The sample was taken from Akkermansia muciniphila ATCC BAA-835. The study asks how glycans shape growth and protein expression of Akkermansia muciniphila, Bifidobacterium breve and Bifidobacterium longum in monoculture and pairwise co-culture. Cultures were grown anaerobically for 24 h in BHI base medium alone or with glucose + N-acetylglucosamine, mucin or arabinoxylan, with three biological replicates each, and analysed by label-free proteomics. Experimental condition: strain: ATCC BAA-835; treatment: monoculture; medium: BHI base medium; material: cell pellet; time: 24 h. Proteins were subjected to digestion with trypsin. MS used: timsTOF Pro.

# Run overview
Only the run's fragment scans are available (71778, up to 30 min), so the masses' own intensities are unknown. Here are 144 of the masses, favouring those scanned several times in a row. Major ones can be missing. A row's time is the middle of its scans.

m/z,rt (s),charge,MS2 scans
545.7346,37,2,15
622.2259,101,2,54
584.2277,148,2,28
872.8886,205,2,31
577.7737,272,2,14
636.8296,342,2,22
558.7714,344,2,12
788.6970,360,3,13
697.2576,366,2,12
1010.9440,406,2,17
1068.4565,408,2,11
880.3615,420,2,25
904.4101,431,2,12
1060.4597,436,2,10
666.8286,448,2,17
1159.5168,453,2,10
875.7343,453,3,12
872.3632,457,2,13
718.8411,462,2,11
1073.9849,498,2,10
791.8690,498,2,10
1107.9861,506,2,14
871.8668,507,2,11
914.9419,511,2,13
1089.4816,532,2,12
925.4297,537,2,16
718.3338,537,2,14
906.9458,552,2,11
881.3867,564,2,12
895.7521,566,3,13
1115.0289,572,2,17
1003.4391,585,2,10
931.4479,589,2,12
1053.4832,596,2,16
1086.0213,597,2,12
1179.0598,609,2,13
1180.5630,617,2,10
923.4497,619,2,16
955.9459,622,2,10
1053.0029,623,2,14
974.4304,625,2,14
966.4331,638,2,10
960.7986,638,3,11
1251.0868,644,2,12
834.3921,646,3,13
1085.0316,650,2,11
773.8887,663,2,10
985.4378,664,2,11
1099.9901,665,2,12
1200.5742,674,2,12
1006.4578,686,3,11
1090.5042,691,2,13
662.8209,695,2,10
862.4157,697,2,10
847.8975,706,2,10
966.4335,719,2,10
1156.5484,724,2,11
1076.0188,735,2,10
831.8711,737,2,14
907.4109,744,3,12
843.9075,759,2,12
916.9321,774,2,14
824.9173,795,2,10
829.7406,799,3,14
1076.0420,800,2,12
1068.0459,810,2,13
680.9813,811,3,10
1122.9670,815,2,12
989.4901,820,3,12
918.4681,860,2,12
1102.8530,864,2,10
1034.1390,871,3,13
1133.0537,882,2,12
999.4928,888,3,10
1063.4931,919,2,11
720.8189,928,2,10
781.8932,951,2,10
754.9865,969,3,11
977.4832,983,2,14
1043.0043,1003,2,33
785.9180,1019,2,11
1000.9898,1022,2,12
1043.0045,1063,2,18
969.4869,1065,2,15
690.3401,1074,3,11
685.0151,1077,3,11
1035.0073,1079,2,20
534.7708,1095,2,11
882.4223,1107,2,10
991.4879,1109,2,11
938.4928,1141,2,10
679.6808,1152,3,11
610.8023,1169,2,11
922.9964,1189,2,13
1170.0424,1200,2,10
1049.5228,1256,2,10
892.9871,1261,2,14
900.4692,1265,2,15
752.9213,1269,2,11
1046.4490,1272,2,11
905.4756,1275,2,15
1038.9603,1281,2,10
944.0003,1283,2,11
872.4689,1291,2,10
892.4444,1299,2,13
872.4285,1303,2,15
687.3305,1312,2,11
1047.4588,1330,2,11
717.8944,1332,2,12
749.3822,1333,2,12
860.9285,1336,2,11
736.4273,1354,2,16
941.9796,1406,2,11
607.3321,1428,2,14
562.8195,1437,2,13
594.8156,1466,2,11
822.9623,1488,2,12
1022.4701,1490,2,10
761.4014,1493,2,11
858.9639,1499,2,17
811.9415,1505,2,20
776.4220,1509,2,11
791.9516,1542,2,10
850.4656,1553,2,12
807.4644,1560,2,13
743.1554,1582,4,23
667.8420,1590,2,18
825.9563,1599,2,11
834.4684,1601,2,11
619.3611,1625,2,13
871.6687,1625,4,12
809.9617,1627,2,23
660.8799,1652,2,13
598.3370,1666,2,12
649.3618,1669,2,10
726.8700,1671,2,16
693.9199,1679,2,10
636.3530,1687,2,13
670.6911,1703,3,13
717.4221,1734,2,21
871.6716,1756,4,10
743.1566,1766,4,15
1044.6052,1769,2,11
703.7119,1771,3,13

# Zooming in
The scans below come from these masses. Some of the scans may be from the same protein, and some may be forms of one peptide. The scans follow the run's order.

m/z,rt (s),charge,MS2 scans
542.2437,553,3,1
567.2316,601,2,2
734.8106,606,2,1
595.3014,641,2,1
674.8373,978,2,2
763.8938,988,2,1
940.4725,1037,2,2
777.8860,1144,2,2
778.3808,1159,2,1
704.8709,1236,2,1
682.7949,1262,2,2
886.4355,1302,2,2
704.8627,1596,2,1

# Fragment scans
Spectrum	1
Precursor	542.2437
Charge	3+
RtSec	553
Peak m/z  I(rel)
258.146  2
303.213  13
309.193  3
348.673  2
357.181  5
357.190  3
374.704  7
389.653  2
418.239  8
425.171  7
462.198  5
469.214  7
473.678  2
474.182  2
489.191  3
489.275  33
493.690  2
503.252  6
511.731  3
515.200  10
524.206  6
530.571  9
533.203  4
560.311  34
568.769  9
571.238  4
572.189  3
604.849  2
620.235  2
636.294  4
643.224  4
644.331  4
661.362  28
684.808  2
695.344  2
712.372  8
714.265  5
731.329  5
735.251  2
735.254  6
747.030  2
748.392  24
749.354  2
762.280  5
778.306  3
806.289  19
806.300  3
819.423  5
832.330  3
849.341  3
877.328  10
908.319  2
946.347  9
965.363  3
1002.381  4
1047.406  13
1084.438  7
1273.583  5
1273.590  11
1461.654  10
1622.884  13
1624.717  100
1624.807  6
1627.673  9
Peptide: YGMHMDAASTAADKR (prob. 0.99)
From: Beta-phosphoglucomutase family hydrolase (Amuc_1649, B2UM24)
Fragment ions:
303.213	y2
374.704	y7²⁺
418.239	y3
473.678	b9-H2O²⁺
474.182	b9-H2O²⁺ isotope
489.191	b4
489.275	y4
503.252	y10²⁺
524.206	b10-H2O²⁺
533.203	b10²⁺
560.311	y5
568.769	y11²⁺
620.235	b5
644.331	y6-NH3
661.362	y6
731.329	y14²⁺
735.254	b6
748.392	y7
806.300	b7
819.423	y8
877.328	b8
946.347	b9-H2O
1047.406	b10-H2O
1273.590	y12
1461.654	y14
1624.717	p

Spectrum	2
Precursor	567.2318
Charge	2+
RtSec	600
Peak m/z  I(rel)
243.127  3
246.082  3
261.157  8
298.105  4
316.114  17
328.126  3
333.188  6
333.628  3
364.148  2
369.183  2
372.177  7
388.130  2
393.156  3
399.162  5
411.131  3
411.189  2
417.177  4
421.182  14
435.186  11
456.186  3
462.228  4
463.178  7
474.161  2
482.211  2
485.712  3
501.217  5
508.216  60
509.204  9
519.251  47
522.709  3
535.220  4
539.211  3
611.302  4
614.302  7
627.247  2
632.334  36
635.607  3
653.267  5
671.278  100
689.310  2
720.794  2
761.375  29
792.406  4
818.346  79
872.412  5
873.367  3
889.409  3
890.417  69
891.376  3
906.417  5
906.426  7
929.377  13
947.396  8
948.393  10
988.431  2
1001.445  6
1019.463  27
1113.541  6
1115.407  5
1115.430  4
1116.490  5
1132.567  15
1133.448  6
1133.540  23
Peptide: ADEFYSC[Carbamidomethyl]GGK (prob. 0.99)
From: Beta-phosphoglucomutase family hydrolase (Amuc_1649, B2UM24)
Fragment ions:
261.157	y3
298.105	b3-H2O
316.114	b3
411.131	int. YSC[Carbamidomethyl]
421.182	y4
435.186	a4
463.178	b4
508.216	y5
522.709	y9-H2O²⁺
653.267	y6-H2O
671.278	y6
818.346	y7
929.377	y8-H2O
947.396	y8
1133.448	p
Likely co-fragmented peptide: IEEELGESAR [z=2] - y3 333.188, b3 372.177, y4 462.228, b4 501.217, y5 519.251, b5 614.302, y6 632.334, y7 761.375, y8 890.417, y9 1019.463

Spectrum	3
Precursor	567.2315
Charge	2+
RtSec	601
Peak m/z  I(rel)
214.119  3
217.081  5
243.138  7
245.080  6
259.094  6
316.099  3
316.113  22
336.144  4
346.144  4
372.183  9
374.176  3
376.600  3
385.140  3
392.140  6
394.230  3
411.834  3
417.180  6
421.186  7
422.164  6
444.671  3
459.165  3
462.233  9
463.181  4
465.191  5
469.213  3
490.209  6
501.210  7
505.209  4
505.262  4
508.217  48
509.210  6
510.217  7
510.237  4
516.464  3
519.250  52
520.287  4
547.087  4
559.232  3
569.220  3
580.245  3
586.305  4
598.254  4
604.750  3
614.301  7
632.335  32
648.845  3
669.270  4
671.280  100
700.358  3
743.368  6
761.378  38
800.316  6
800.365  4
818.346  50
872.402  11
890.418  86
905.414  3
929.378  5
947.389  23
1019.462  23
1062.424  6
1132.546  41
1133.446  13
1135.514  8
The same precursor as scan 2 and at about the same time. The peaks in common include scan 2's b3, b4, y4, y5, y6, y7 and y8.
Peptide: ADEFYSC[Carbamidomethyl]GGK (prob. 0.99)
From: Beta-phosphoglucomutase family hydrolase (Amuc_1649, B2UM24)
Fragment ions:
316.113	b3
336.144	y6²⁺
421.186	y4
463.181	b4
465.191	y8-H2O²⁺
490.209	y5-H2O
508.217	y5
671.280	y6
818.346	y7
929.378	y8-H2O
947.389	y8
1062.424	y9
1133.446	p
Likely co-fragmented peptide: IEEELGESAR [z=2] - y4 462.233, y5 519.250, b5 614.301, y6 632.335, y7 761.378, b7 800.365, y8 890.418, y9 1019.462

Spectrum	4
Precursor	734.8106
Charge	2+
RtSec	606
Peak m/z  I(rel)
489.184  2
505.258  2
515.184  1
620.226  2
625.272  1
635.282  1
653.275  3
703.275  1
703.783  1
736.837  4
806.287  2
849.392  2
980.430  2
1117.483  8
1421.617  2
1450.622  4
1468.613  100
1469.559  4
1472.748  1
Relative to scan 1, this peptide measures about 156.10 Da lighter. The peaks in common include scan 1's b4, b5 and b7. Shifted by that mass, divided by the ion's charge: that scan's y6 to 505.258 (y5 here), y12 to 1117.483 (y11 here), y14²⁺ to 653.275 (y13²⁺ here).
Peptide: YGMHMDAASTAADK (prob. 0.90)
From: Beta-phosphoglucomutase family hydrolase (Amuc_1649, B2UM24)
Fragment ions:
489.184	b4
505.258	y5
620.226	b5
653.275	y13²⁺
806.287	b7
849.392	y9
980.430	y10
1117.483	y11
1468.613	p

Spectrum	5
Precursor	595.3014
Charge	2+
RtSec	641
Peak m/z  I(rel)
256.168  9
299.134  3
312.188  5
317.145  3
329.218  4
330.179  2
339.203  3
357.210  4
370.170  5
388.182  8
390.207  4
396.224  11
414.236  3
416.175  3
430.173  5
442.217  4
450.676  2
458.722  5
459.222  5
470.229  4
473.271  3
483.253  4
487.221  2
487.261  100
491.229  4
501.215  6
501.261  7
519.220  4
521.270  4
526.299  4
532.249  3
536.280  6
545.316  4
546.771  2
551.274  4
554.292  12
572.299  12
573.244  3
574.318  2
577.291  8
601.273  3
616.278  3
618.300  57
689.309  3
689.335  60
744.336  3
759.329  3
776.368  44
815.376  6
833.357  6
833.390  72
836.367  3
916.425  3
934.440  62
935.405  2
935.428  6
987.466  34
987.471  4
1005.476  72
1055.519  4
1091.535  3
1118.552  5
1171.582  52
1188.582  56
Peptide: AIATGSAMPGASR (prob. 0.99)
From: Beta-phosphoglucomutase family hydrolase (Amuc_1649, B2UM24)
Fragment ions:
256.168	b3
317.145	int. ATGS
329.218	a4
339.203	b4-H2O
357.210	b4
390.207	y4
396.224	b5-H2O
414.236	b5
458.722	y10-H2O²⁺
470.229	y5-NH3
473.271	a6
483.253	b6-H2O
487.261	y5
501.261	b6
551.274	y12-NH3²⁺
554.292	b7-H2O
572.299	b7
601.273	y6-NH3
618.300	y6
689.335	y7
776.368	y8
815.376	y9-H2O
833.390	y9
916.425	y10-H2O
934.440	y10
987.466	y11-H2O
1005.476	y11
1118.552	y12

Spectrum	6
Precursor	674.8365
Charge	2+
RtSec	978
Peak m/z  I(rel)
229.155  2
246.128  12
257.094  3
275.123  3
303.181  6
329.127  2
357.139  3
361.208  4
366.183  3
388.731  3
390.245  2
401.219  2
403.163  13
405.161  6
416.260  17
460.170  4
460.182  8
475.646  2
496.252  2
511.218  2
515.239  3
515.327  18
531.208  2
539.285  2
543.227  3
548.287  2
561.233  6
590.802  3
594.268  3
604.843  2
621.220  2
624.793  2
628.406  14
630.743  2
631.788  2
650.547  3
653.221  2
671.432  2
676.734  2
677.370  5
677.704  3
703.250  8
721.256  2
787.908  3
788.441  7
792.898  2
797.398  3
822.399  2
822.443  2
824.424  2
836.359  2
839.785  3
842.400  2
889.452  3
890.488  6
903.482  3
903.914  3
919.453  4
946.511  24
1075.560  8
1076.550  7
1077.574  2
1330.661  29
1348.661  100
Peptide: C[Carbamidomethyl]IEGTC[Carbamidomethyl]IVLAGR (prob. 0.99)
From: Cof-like hydrolase (Amuc_1549, B2ULI3)
Fragment ions:
246.128	a2
303.181	y3
403.163	b3
416.260	y4
460.182	b4
515.327	y5
543.227	b5-H2O
561.233	b5
628.406	y6
703.250	b6-H2O
721.256	b6
788.441	y7
946.511	y9
1075.560	y10
1348.661	p

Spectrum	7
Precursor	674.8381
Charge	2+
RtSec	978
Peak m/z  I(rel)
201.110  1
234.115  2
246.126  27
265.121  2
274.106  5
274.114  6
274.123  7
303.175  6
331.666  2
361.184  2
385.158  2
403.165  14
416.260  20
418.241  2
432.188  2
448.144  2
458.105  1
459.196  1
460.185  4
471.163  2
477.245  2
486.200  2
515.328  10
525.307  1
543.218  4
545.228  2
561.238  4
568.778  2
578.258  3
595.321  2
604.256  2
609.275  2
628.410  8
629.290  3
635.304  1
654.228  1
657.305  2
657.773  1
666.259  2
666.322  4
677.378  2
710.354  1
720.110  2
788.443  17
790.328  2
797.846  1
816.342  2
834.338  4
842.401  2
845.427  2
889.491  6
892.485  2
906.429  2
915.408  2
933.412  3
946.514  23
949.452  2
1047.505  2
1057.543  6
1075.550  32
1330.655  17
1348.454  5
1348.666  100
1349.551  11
The same precursor as scan 6 and at about the same time. The peaks in common include scan 6's b5, y3, y4, y5, y6, y7, y9 and y10.
Peptide: C[Carbamidomethyl]IEGTC[Carbamidomethyl]IVLAGR (prob. 0.99)
From: Cof-like hydrolase (Amuc_1549, B2ULI3)
Fragment ions:
246.126	a2
274.123	b2
303.175	y3
385.158	b3-H2O
403.165	b3
416.260	y4
432.188	a4
460.185	b4
515.328	y5
543.218	b5-H2O
561.238	b5
628.410	y6
666.322	p-NH3²⁺
788.443	y7
816.342	b7-H2O
834.338	b7
889.491	y8
915.408	b8-H2O
933.412	b8
946.514	y9
1057.543	y10-H2O
1075.550	y10
1348.666	p

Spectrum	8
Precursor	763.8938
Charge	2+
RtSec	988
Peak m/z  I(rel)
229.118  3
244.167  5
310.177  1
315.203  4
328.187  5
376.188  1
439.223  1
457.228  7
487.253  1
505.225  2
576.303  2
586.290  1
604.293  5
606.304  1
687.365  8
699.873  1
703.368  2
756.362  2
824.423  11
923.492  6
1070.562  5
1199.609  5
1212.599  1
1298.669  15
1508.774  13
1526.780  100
Peptide: EVVEFVHSLGDAPK (prob. 0.99)
From: Beta-phosphoglucomutase family hydrolase (Amuc_1649, B2UM24)
Fragment ions:
229.118	b2
244.167	y2
310.177	b3-H2O
315.203	y3
328.187	b3
376.188	int. VEF
439.223	b4-H2O
457.228	b4
487.253	y5
576.303	a5
586.290	b5-H2O
604.293	b5
687.365	y7
703.368	b6
824.423	y8
923.492	y9
1070.562	y10
1199.609	y11
1212.599	b11
1298.669	y12
1526.780	p

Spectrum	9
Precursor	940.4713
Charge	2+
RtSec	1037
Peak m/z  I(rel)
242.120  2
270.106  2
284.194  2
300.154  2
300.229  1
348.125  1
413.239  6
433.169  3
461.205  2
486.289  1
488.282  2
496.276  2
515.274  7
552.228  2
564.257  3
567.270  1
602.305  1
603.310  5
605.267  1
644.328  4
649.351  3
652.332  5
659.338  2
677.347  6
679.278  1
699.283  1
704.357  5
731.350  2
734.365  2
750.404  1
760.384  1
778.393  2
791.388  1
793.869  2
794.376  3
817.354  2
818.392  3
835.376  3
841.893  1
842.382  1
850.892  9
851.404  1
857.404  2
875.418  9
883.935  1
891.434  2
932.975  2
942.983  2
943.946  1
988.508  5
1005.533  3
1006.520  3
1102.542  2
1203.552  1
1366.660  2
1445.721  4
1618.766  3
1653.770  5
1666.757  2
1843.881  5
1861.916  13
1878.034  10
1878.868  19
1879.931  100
Peptide: none found

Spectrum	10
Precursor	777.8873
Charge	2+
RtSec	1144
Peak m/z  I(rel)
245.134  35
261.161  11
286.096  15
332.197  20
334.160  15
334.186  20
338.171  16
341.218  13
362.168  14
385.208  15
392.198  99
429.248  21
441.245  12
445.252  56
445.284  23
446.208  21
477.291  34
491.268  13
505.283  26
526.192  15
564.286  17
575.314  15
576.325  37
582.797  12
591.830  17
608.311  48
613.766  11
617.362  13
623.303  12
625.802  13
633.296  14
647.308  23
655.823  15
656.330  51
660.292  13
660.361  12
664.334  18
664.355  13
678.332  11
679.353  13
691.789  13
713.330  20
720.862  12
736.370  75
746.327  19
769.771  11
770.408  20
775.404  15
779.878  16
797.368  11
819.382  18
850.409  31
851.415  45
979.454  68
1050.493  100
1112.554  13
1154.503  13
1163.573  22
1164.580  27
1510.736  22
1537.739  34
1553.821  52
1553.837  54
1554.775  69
Peptide: MLFIAENGAYAAAGR (prob. 0.99)
From: Cof-like hydrolase (Amuc_1549, B2ULI3)
Fragment ions:
245.134	b2
332.197	int. FIA
392.198	b3
445.252	y5
477.291	a4
505.283	b4
576.325	b5
608.311	y6
647.308	y13-NH3²⁺
655.823	y13²⁺
679.353	y7
736.370	y8
850.409	y9
979.454	y10
1050.493	y11
1163.573	y12
1164.580	y12 isotope
1554.775	p

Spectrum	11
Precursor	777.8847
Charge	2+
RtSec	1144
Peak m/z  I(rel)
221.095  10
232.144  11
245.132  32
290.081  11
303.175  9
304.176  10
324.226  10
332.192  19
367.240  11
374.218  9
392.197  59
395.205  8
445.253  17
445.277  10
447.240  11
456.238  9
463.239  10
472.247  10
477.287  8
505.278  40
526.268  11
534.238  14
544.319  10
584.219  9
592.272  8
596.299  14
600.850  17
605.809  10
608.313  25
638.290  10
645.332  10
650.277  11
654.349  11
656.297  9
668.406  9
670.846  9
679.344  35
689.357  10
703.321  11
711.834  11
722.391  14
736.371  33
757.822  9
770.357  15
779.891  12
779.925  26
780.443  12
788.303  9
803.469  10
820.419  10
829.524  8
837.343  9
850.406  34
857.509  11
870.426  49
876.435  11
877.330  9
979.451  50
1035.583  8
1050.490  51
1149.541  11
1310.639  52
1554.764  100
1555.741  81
Same precursor as scan 10 and at about the same time. Recurring here: scan 10's b4, y5, y6, y7, y8, y9, y10 and y11.
Peptide: MLFIAENGAYAAAGR (prob. 0.99)
From: Cof-like hydrolase (Amuc_1549, B2ULI3)
Fragment ions:
232.144	y2
245.132	b2
303.175	y3
332.192	int. FIA
374.218	y4
392.197	b3
445.253	y5
445.277	int. LFIA
477.287	a4
505.278	b4
608.313	y6
679.344	y7
736.371	y8
850.406	y9
876.435	b8
979.451	y10
1050.490	y11
1310.639	y13
1554.764	p

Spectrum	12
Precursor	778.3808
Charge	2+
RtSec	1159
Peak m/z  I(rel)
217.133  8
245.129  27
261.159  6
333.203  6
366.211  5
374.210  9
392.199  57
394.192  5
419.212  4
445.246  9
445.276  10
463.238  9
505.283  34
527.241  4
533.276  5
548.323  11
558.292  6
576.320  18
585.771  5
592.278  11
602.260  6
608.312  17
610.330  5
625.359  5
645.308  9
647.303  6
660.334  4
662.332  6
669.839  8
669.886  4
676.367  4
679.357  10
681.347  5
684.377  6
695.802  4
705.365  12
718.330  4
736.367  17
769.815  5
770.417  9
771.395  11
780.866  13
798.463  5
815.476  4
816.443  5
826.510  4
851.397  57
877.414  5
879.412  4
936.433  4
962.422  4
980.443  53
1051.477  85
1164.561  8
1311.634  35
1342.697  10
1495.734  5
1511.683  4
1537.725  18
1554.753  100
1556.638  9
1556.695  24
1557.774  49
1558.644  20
Compared with scan 10, this peptide measures about 0.99 Da heavier. The peaks in common include scan 10's b2, b3, b4, b5, y5, y6, y7 and y8. Moved by the same mass: that scan's y9 to 851.397, y10 to 980.443, y11 to 1051.477, y12 to 1164.561.
Peptide: MLFIAEN[Deamidated]GAYAAAGR (prob. 0.99)
From: Cof-like hydrolase (Amuc_1549, B2ULI3)
Fragment ions:
217.133	a2
245.129	b2
261.159	int. LF
374.210	y4
392.199	b3
445.246	y5
505.283	b4
548.323	a5
576.320	b5
608.312	y6
647.303	y13-H2O²⁺
662.332	y7-NH3
679.357	y7
705.365	b6
736.367	y8
851.397	y9
877.414	b8
962.422	y10-H2O
980.443	y10
1051.477	y11
1164.561	y12
1311.634	y13

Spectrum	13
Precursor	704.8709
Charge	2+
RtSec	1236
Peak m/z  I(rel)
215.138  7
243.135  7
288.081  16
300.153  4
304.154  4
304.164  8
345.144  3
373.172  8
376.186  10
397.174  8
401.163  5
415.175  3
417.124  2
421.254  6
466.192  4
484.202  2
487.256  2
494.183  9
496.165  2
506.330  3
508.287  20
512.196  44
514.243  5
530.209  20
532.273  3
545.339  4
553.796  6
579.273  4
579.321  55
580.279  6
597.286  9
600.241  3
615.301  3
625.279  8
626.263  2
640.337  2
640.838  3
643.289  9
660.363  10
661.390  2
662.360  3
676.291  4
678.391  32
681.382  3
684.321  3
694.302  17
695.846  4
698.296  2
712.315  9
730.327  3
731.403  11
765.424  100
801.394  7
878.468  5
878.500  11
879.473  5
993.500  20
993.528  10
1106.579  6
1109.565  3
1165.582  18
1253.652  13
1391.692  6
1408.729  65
Peptide: GELDPAFFPLFR (prob. 0.75)
From: Cof-like hydrolase (Amuc_1549, B2ULI3), if the peptide is right
Fragment ions:
300.153	b3
397.174	b4-H2O
415.175	b4
662.360	y5-NH3
730.327	b7
1109.565	y9
1408.729	p
Likely co-fragmented peptide: ELGDDISVASFVR [z=2] - b2 243.135, y3 421.254, y4 508.287, b5 530.209, y5 579.321, b6 643.289, y6 678.391, y7 765.424, y11 1165.582

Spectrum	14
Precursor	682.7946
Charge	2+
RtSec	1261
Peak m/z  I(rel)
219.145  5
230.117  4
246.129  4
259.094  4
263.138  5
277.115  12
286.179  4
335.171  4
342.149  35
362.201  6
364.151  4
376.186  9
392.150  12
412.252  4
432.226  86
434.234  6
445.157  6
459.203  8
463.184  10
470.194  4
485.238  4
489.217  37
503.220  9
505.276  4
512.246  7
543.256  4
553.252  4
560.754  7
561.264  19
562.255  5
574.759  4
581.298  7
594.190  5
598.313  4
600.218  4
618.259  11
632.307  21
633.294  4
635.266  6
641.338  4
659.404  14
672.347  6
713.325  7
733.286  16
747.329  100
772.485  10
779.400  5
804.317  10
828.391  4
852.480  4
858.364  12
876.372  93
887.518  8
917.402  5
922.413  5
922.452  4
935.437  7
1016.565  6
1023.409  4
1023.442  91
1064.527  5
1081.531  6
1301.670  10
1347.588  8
Peptide: C[Pyro-carbamidomethyl]VVFEDAEPGMK (prob. 0.70)
From: Beta-phosphoglucomutase family hydrolase (Amuc_1649, B2UM24), if the peptide is right
Fragment ions:
277.115	int. FE
335.171	y3
342.149	b3
376.186	int. VFE
432.226	y4
445.157	int. EDAE
463.184	int. FEDA
489.217	b4
503.220	y9-H2O²⁺
543.256	y5-H2O
553.252	y10-NH3²⁺
561.264	y5
618.259	b5
632.307	y6
733.286	b6
747.329	y7
804.317	b7
858.364	y8-H2O
876.372	y8
1023.442	y9

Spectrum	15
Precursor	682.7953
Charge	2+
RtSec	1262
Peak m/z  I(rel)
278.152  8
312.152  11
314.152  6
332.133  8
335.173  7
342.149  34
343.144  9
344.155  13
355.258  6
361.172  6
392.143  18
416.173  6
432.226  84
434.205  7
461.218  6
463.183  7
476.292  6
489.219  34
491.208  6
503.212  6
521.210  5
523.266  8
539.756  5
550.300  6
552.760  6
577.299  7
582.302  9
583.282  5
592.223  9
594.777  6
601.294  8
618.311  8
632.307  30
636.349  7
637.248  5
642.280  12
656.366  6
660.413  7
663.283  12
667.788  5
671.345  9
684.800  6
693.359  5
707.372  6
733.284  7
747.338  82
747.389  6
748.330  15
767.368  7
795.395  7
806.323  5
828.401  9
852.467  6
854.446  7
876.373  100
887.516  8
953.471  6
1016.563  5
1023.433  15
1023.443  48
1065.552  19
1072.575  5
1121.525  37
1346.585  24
Peptide: C[Pyro-carbamidomethyl]VVFEDAEPGMK (prob. 0.70)
From: Beta-phosphoglucomutase family hydrolase (Amuc_1649, B2UM24), if the peptide is right
Fragment ions:
278.152	y2
314.152	a3
335.173	y3
342.149	b3
392.143	int. FED
432.226	y4
461.218	a4
463.183	int. FEDA
489.219	b4
552.760	y10-H2O²⁺
632.307	y6
733.284	b6
747.338	y7
876.373	y8
1023.443	y9

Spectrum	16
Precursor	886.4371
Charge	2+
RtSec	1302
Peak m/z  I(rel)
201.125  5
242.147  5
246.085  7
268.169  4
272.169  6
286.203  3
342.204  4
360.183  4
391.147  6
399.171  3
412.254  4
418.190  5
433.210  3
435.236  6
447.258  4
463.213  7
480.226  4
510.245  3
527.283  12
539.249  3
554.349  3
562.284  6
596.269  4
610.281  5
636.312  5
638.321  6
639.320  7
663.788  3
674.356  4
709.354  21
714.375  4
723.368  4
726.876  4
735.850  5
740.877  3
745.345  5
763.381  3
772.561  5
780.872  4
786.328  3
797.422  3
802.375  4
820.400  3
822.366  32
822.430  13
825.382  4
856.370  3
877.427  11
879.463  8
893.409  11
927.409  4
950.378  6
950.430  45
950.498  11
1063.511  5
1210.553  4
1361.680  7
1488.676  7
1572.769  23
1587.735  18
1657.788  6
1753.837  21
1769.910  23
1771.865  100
Peptide: IAVYDFLGAGENSYPR (prob. 0.99)
From: Cof-like hydrolase (Amuc_1549, B2ULI3)
Fragment ions:
272.169	y2
433.210	int. DFLG
435.236	y3
447.258	b4
539.249	int. YDFL
562.284	b5
636.312	y5
709.354	b6
822.366	y7
822.430	b7
877.427	p-H2O²⁺
879.463	b8
893.409	y8
950.430	y9
950.498	b9
1063.511	y10
1488.676	y13
1587.735	y14
1771.865	p

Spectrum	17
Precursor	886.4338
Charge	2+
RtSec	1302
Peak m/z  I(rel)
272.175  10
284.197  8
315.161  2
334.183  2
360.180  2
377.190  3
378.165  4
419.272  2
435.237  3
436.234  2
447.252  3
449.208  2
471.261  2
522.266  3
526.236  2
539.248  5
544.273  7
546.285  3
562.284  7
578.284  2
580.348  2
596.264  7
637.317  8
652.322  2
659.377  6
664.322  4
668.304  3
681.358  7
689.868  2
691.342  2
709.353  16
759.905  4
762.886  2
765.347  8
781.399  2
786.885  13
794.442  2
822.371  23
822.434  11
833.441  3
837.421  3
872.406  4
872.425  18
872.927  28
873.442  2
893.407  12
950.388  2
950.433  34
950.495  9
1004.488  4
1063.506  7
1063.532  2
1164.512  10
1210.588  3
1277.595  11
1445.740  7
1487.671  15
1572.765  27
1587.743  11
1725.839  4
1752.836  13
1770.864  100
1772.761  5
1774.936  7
Same precursor as scan 16 and at about the same time. Shared peaks include scan 16's b9, y2, y3, y7, y8, y9, y10 and y14.
Peptide: IAVYDFLGAGENSYPR (prob. 0.99)
From: Cof-like hydrolase (Amuc_1549, B2ULI3)
Fragment ions:
272.175	y2
284.197	b3
378.165	int. VYD
435.237	y3
447.252	b4
522.266	y4
539.248	int. YDFL
544.273	b5-H2O
562.284	b5
681.358	a6
691.342	b6-H2O
709.353	b6
765.347	y6
794.442	a7
822.371	y7
822.434	b7
893.407	y8
950.433	y9
950.495	b9
1063.506	y10
1210.588	y11
1587.743	y14

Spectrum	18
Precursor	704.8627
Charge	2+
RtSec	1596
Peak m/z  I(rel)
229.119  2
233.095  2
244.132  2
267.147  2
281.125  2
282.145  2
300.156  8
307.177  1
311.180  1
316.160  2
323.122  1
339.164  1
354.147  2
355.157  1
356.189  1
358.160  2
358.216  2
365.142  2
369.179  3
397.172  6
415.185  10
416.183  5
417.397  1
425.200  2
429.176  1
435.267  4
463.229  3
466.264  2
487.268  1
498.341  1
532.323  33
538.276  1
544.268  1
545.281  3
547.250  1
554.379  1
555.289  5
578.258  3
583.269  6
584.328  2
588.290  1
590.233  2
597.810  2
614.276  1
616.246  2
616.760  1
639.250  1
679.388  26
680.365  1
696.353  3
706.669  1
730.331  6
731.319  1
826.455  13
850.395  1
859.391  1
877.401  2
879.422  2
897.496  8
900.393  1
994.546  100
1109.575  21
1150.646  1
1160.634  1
Peptide: GELDPAFFPLFR (prob. 0.99)
From: Cof-like hydrolase (Amuc_1549, B2ULI3)
Fragment ions:
229.119	int. LD
282.145	b3-H2O
300.156	b3
358.160	int. ELD
397.172	b4-H2O
415.185	b4
435.267	y3
463.229	int. PAFF
532.323	y4
555.289	y9²⁺
583.269	b6
679.388	y5
696.353	p-NH3²⁺
730.331	b7
826.455	y6
859.391	b8-H2O
877.401	b8
897.496	y7
994.546	y8
1109.575	y9

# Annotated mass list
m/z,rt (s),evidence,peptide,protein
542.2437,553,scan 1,YGMHMDAASTAADKR,Beta-phosphoglucomutase family hydrolase (B2UM24)
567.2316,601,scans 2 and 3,ADEFYSC[Carbamidomethyl]GGK,Beta-phosphoglucomutase family hydrolase (B2UM24)
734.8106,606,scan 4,YGMHMDAASTAADK,Beta-phosphoglucomutase family hydrolase (B2UM24)
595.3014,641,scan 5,AIATGSAMPGASR,Beta-phosphoglucomutase family hydrolase (B2UM24)
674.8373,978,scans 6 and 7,C[Carbamidomethyl]IEGTC[Carbamidomethyl]IVLAGR,Cof-like hydrolase (B2ULI3)
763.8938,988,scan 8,EVVEFVHSLGDAPK,Beta-phosphoglucomutase family hydrolase (B2UM24)
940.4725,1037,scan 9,unlabelled,-
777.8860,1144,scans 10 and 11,MLFIAENGAYAAAGR,Cof-like hydrolase (B2ULI3)
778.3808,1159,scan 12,MLFIAEN[Deamidated]GAYAAAGR,Cof-like hydrolase (B2ULI3)
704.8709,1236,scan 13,GELDPAFFPLFR (uncertain),"Cof-like hydrolase (B2ULI3), if the peptide is right"
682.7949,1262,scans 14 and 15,C[Pyro-carbamidomethyl]VVFEDAEPGMK (uncertain),"Beta-phosphoglucomutase family hydrolase (B2UM24), if the peptide is right"
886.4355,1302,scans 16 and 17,IAVYDFLGAGENSYPR,Cof-like hydrolase (B2ULI3)
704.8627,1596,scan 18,GELDPAFFPLFR,Cof-like hydrolase (B2ULI3)

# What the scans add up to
- Scans 1, 2, 3, 4, 5 and 8: 5 peptides of Beta-phosphoglucomutase family hydrolase (Amuc_1649, B2UM24). These scans cover residues 50-59, 72-86 and 103-129 of its 202 residues. Scans 14 and 15 may belong here too.
- Scans 6, 7, 10, 11, 12, 16, 17 and 18: 4 peptides of Cof-like hydrolase (Amuc_1549, B2ULI3). These scans cover residues 20-31, 62-76, 98-109 and 149-164 of its 279 residues. Scan 13 may belong here too.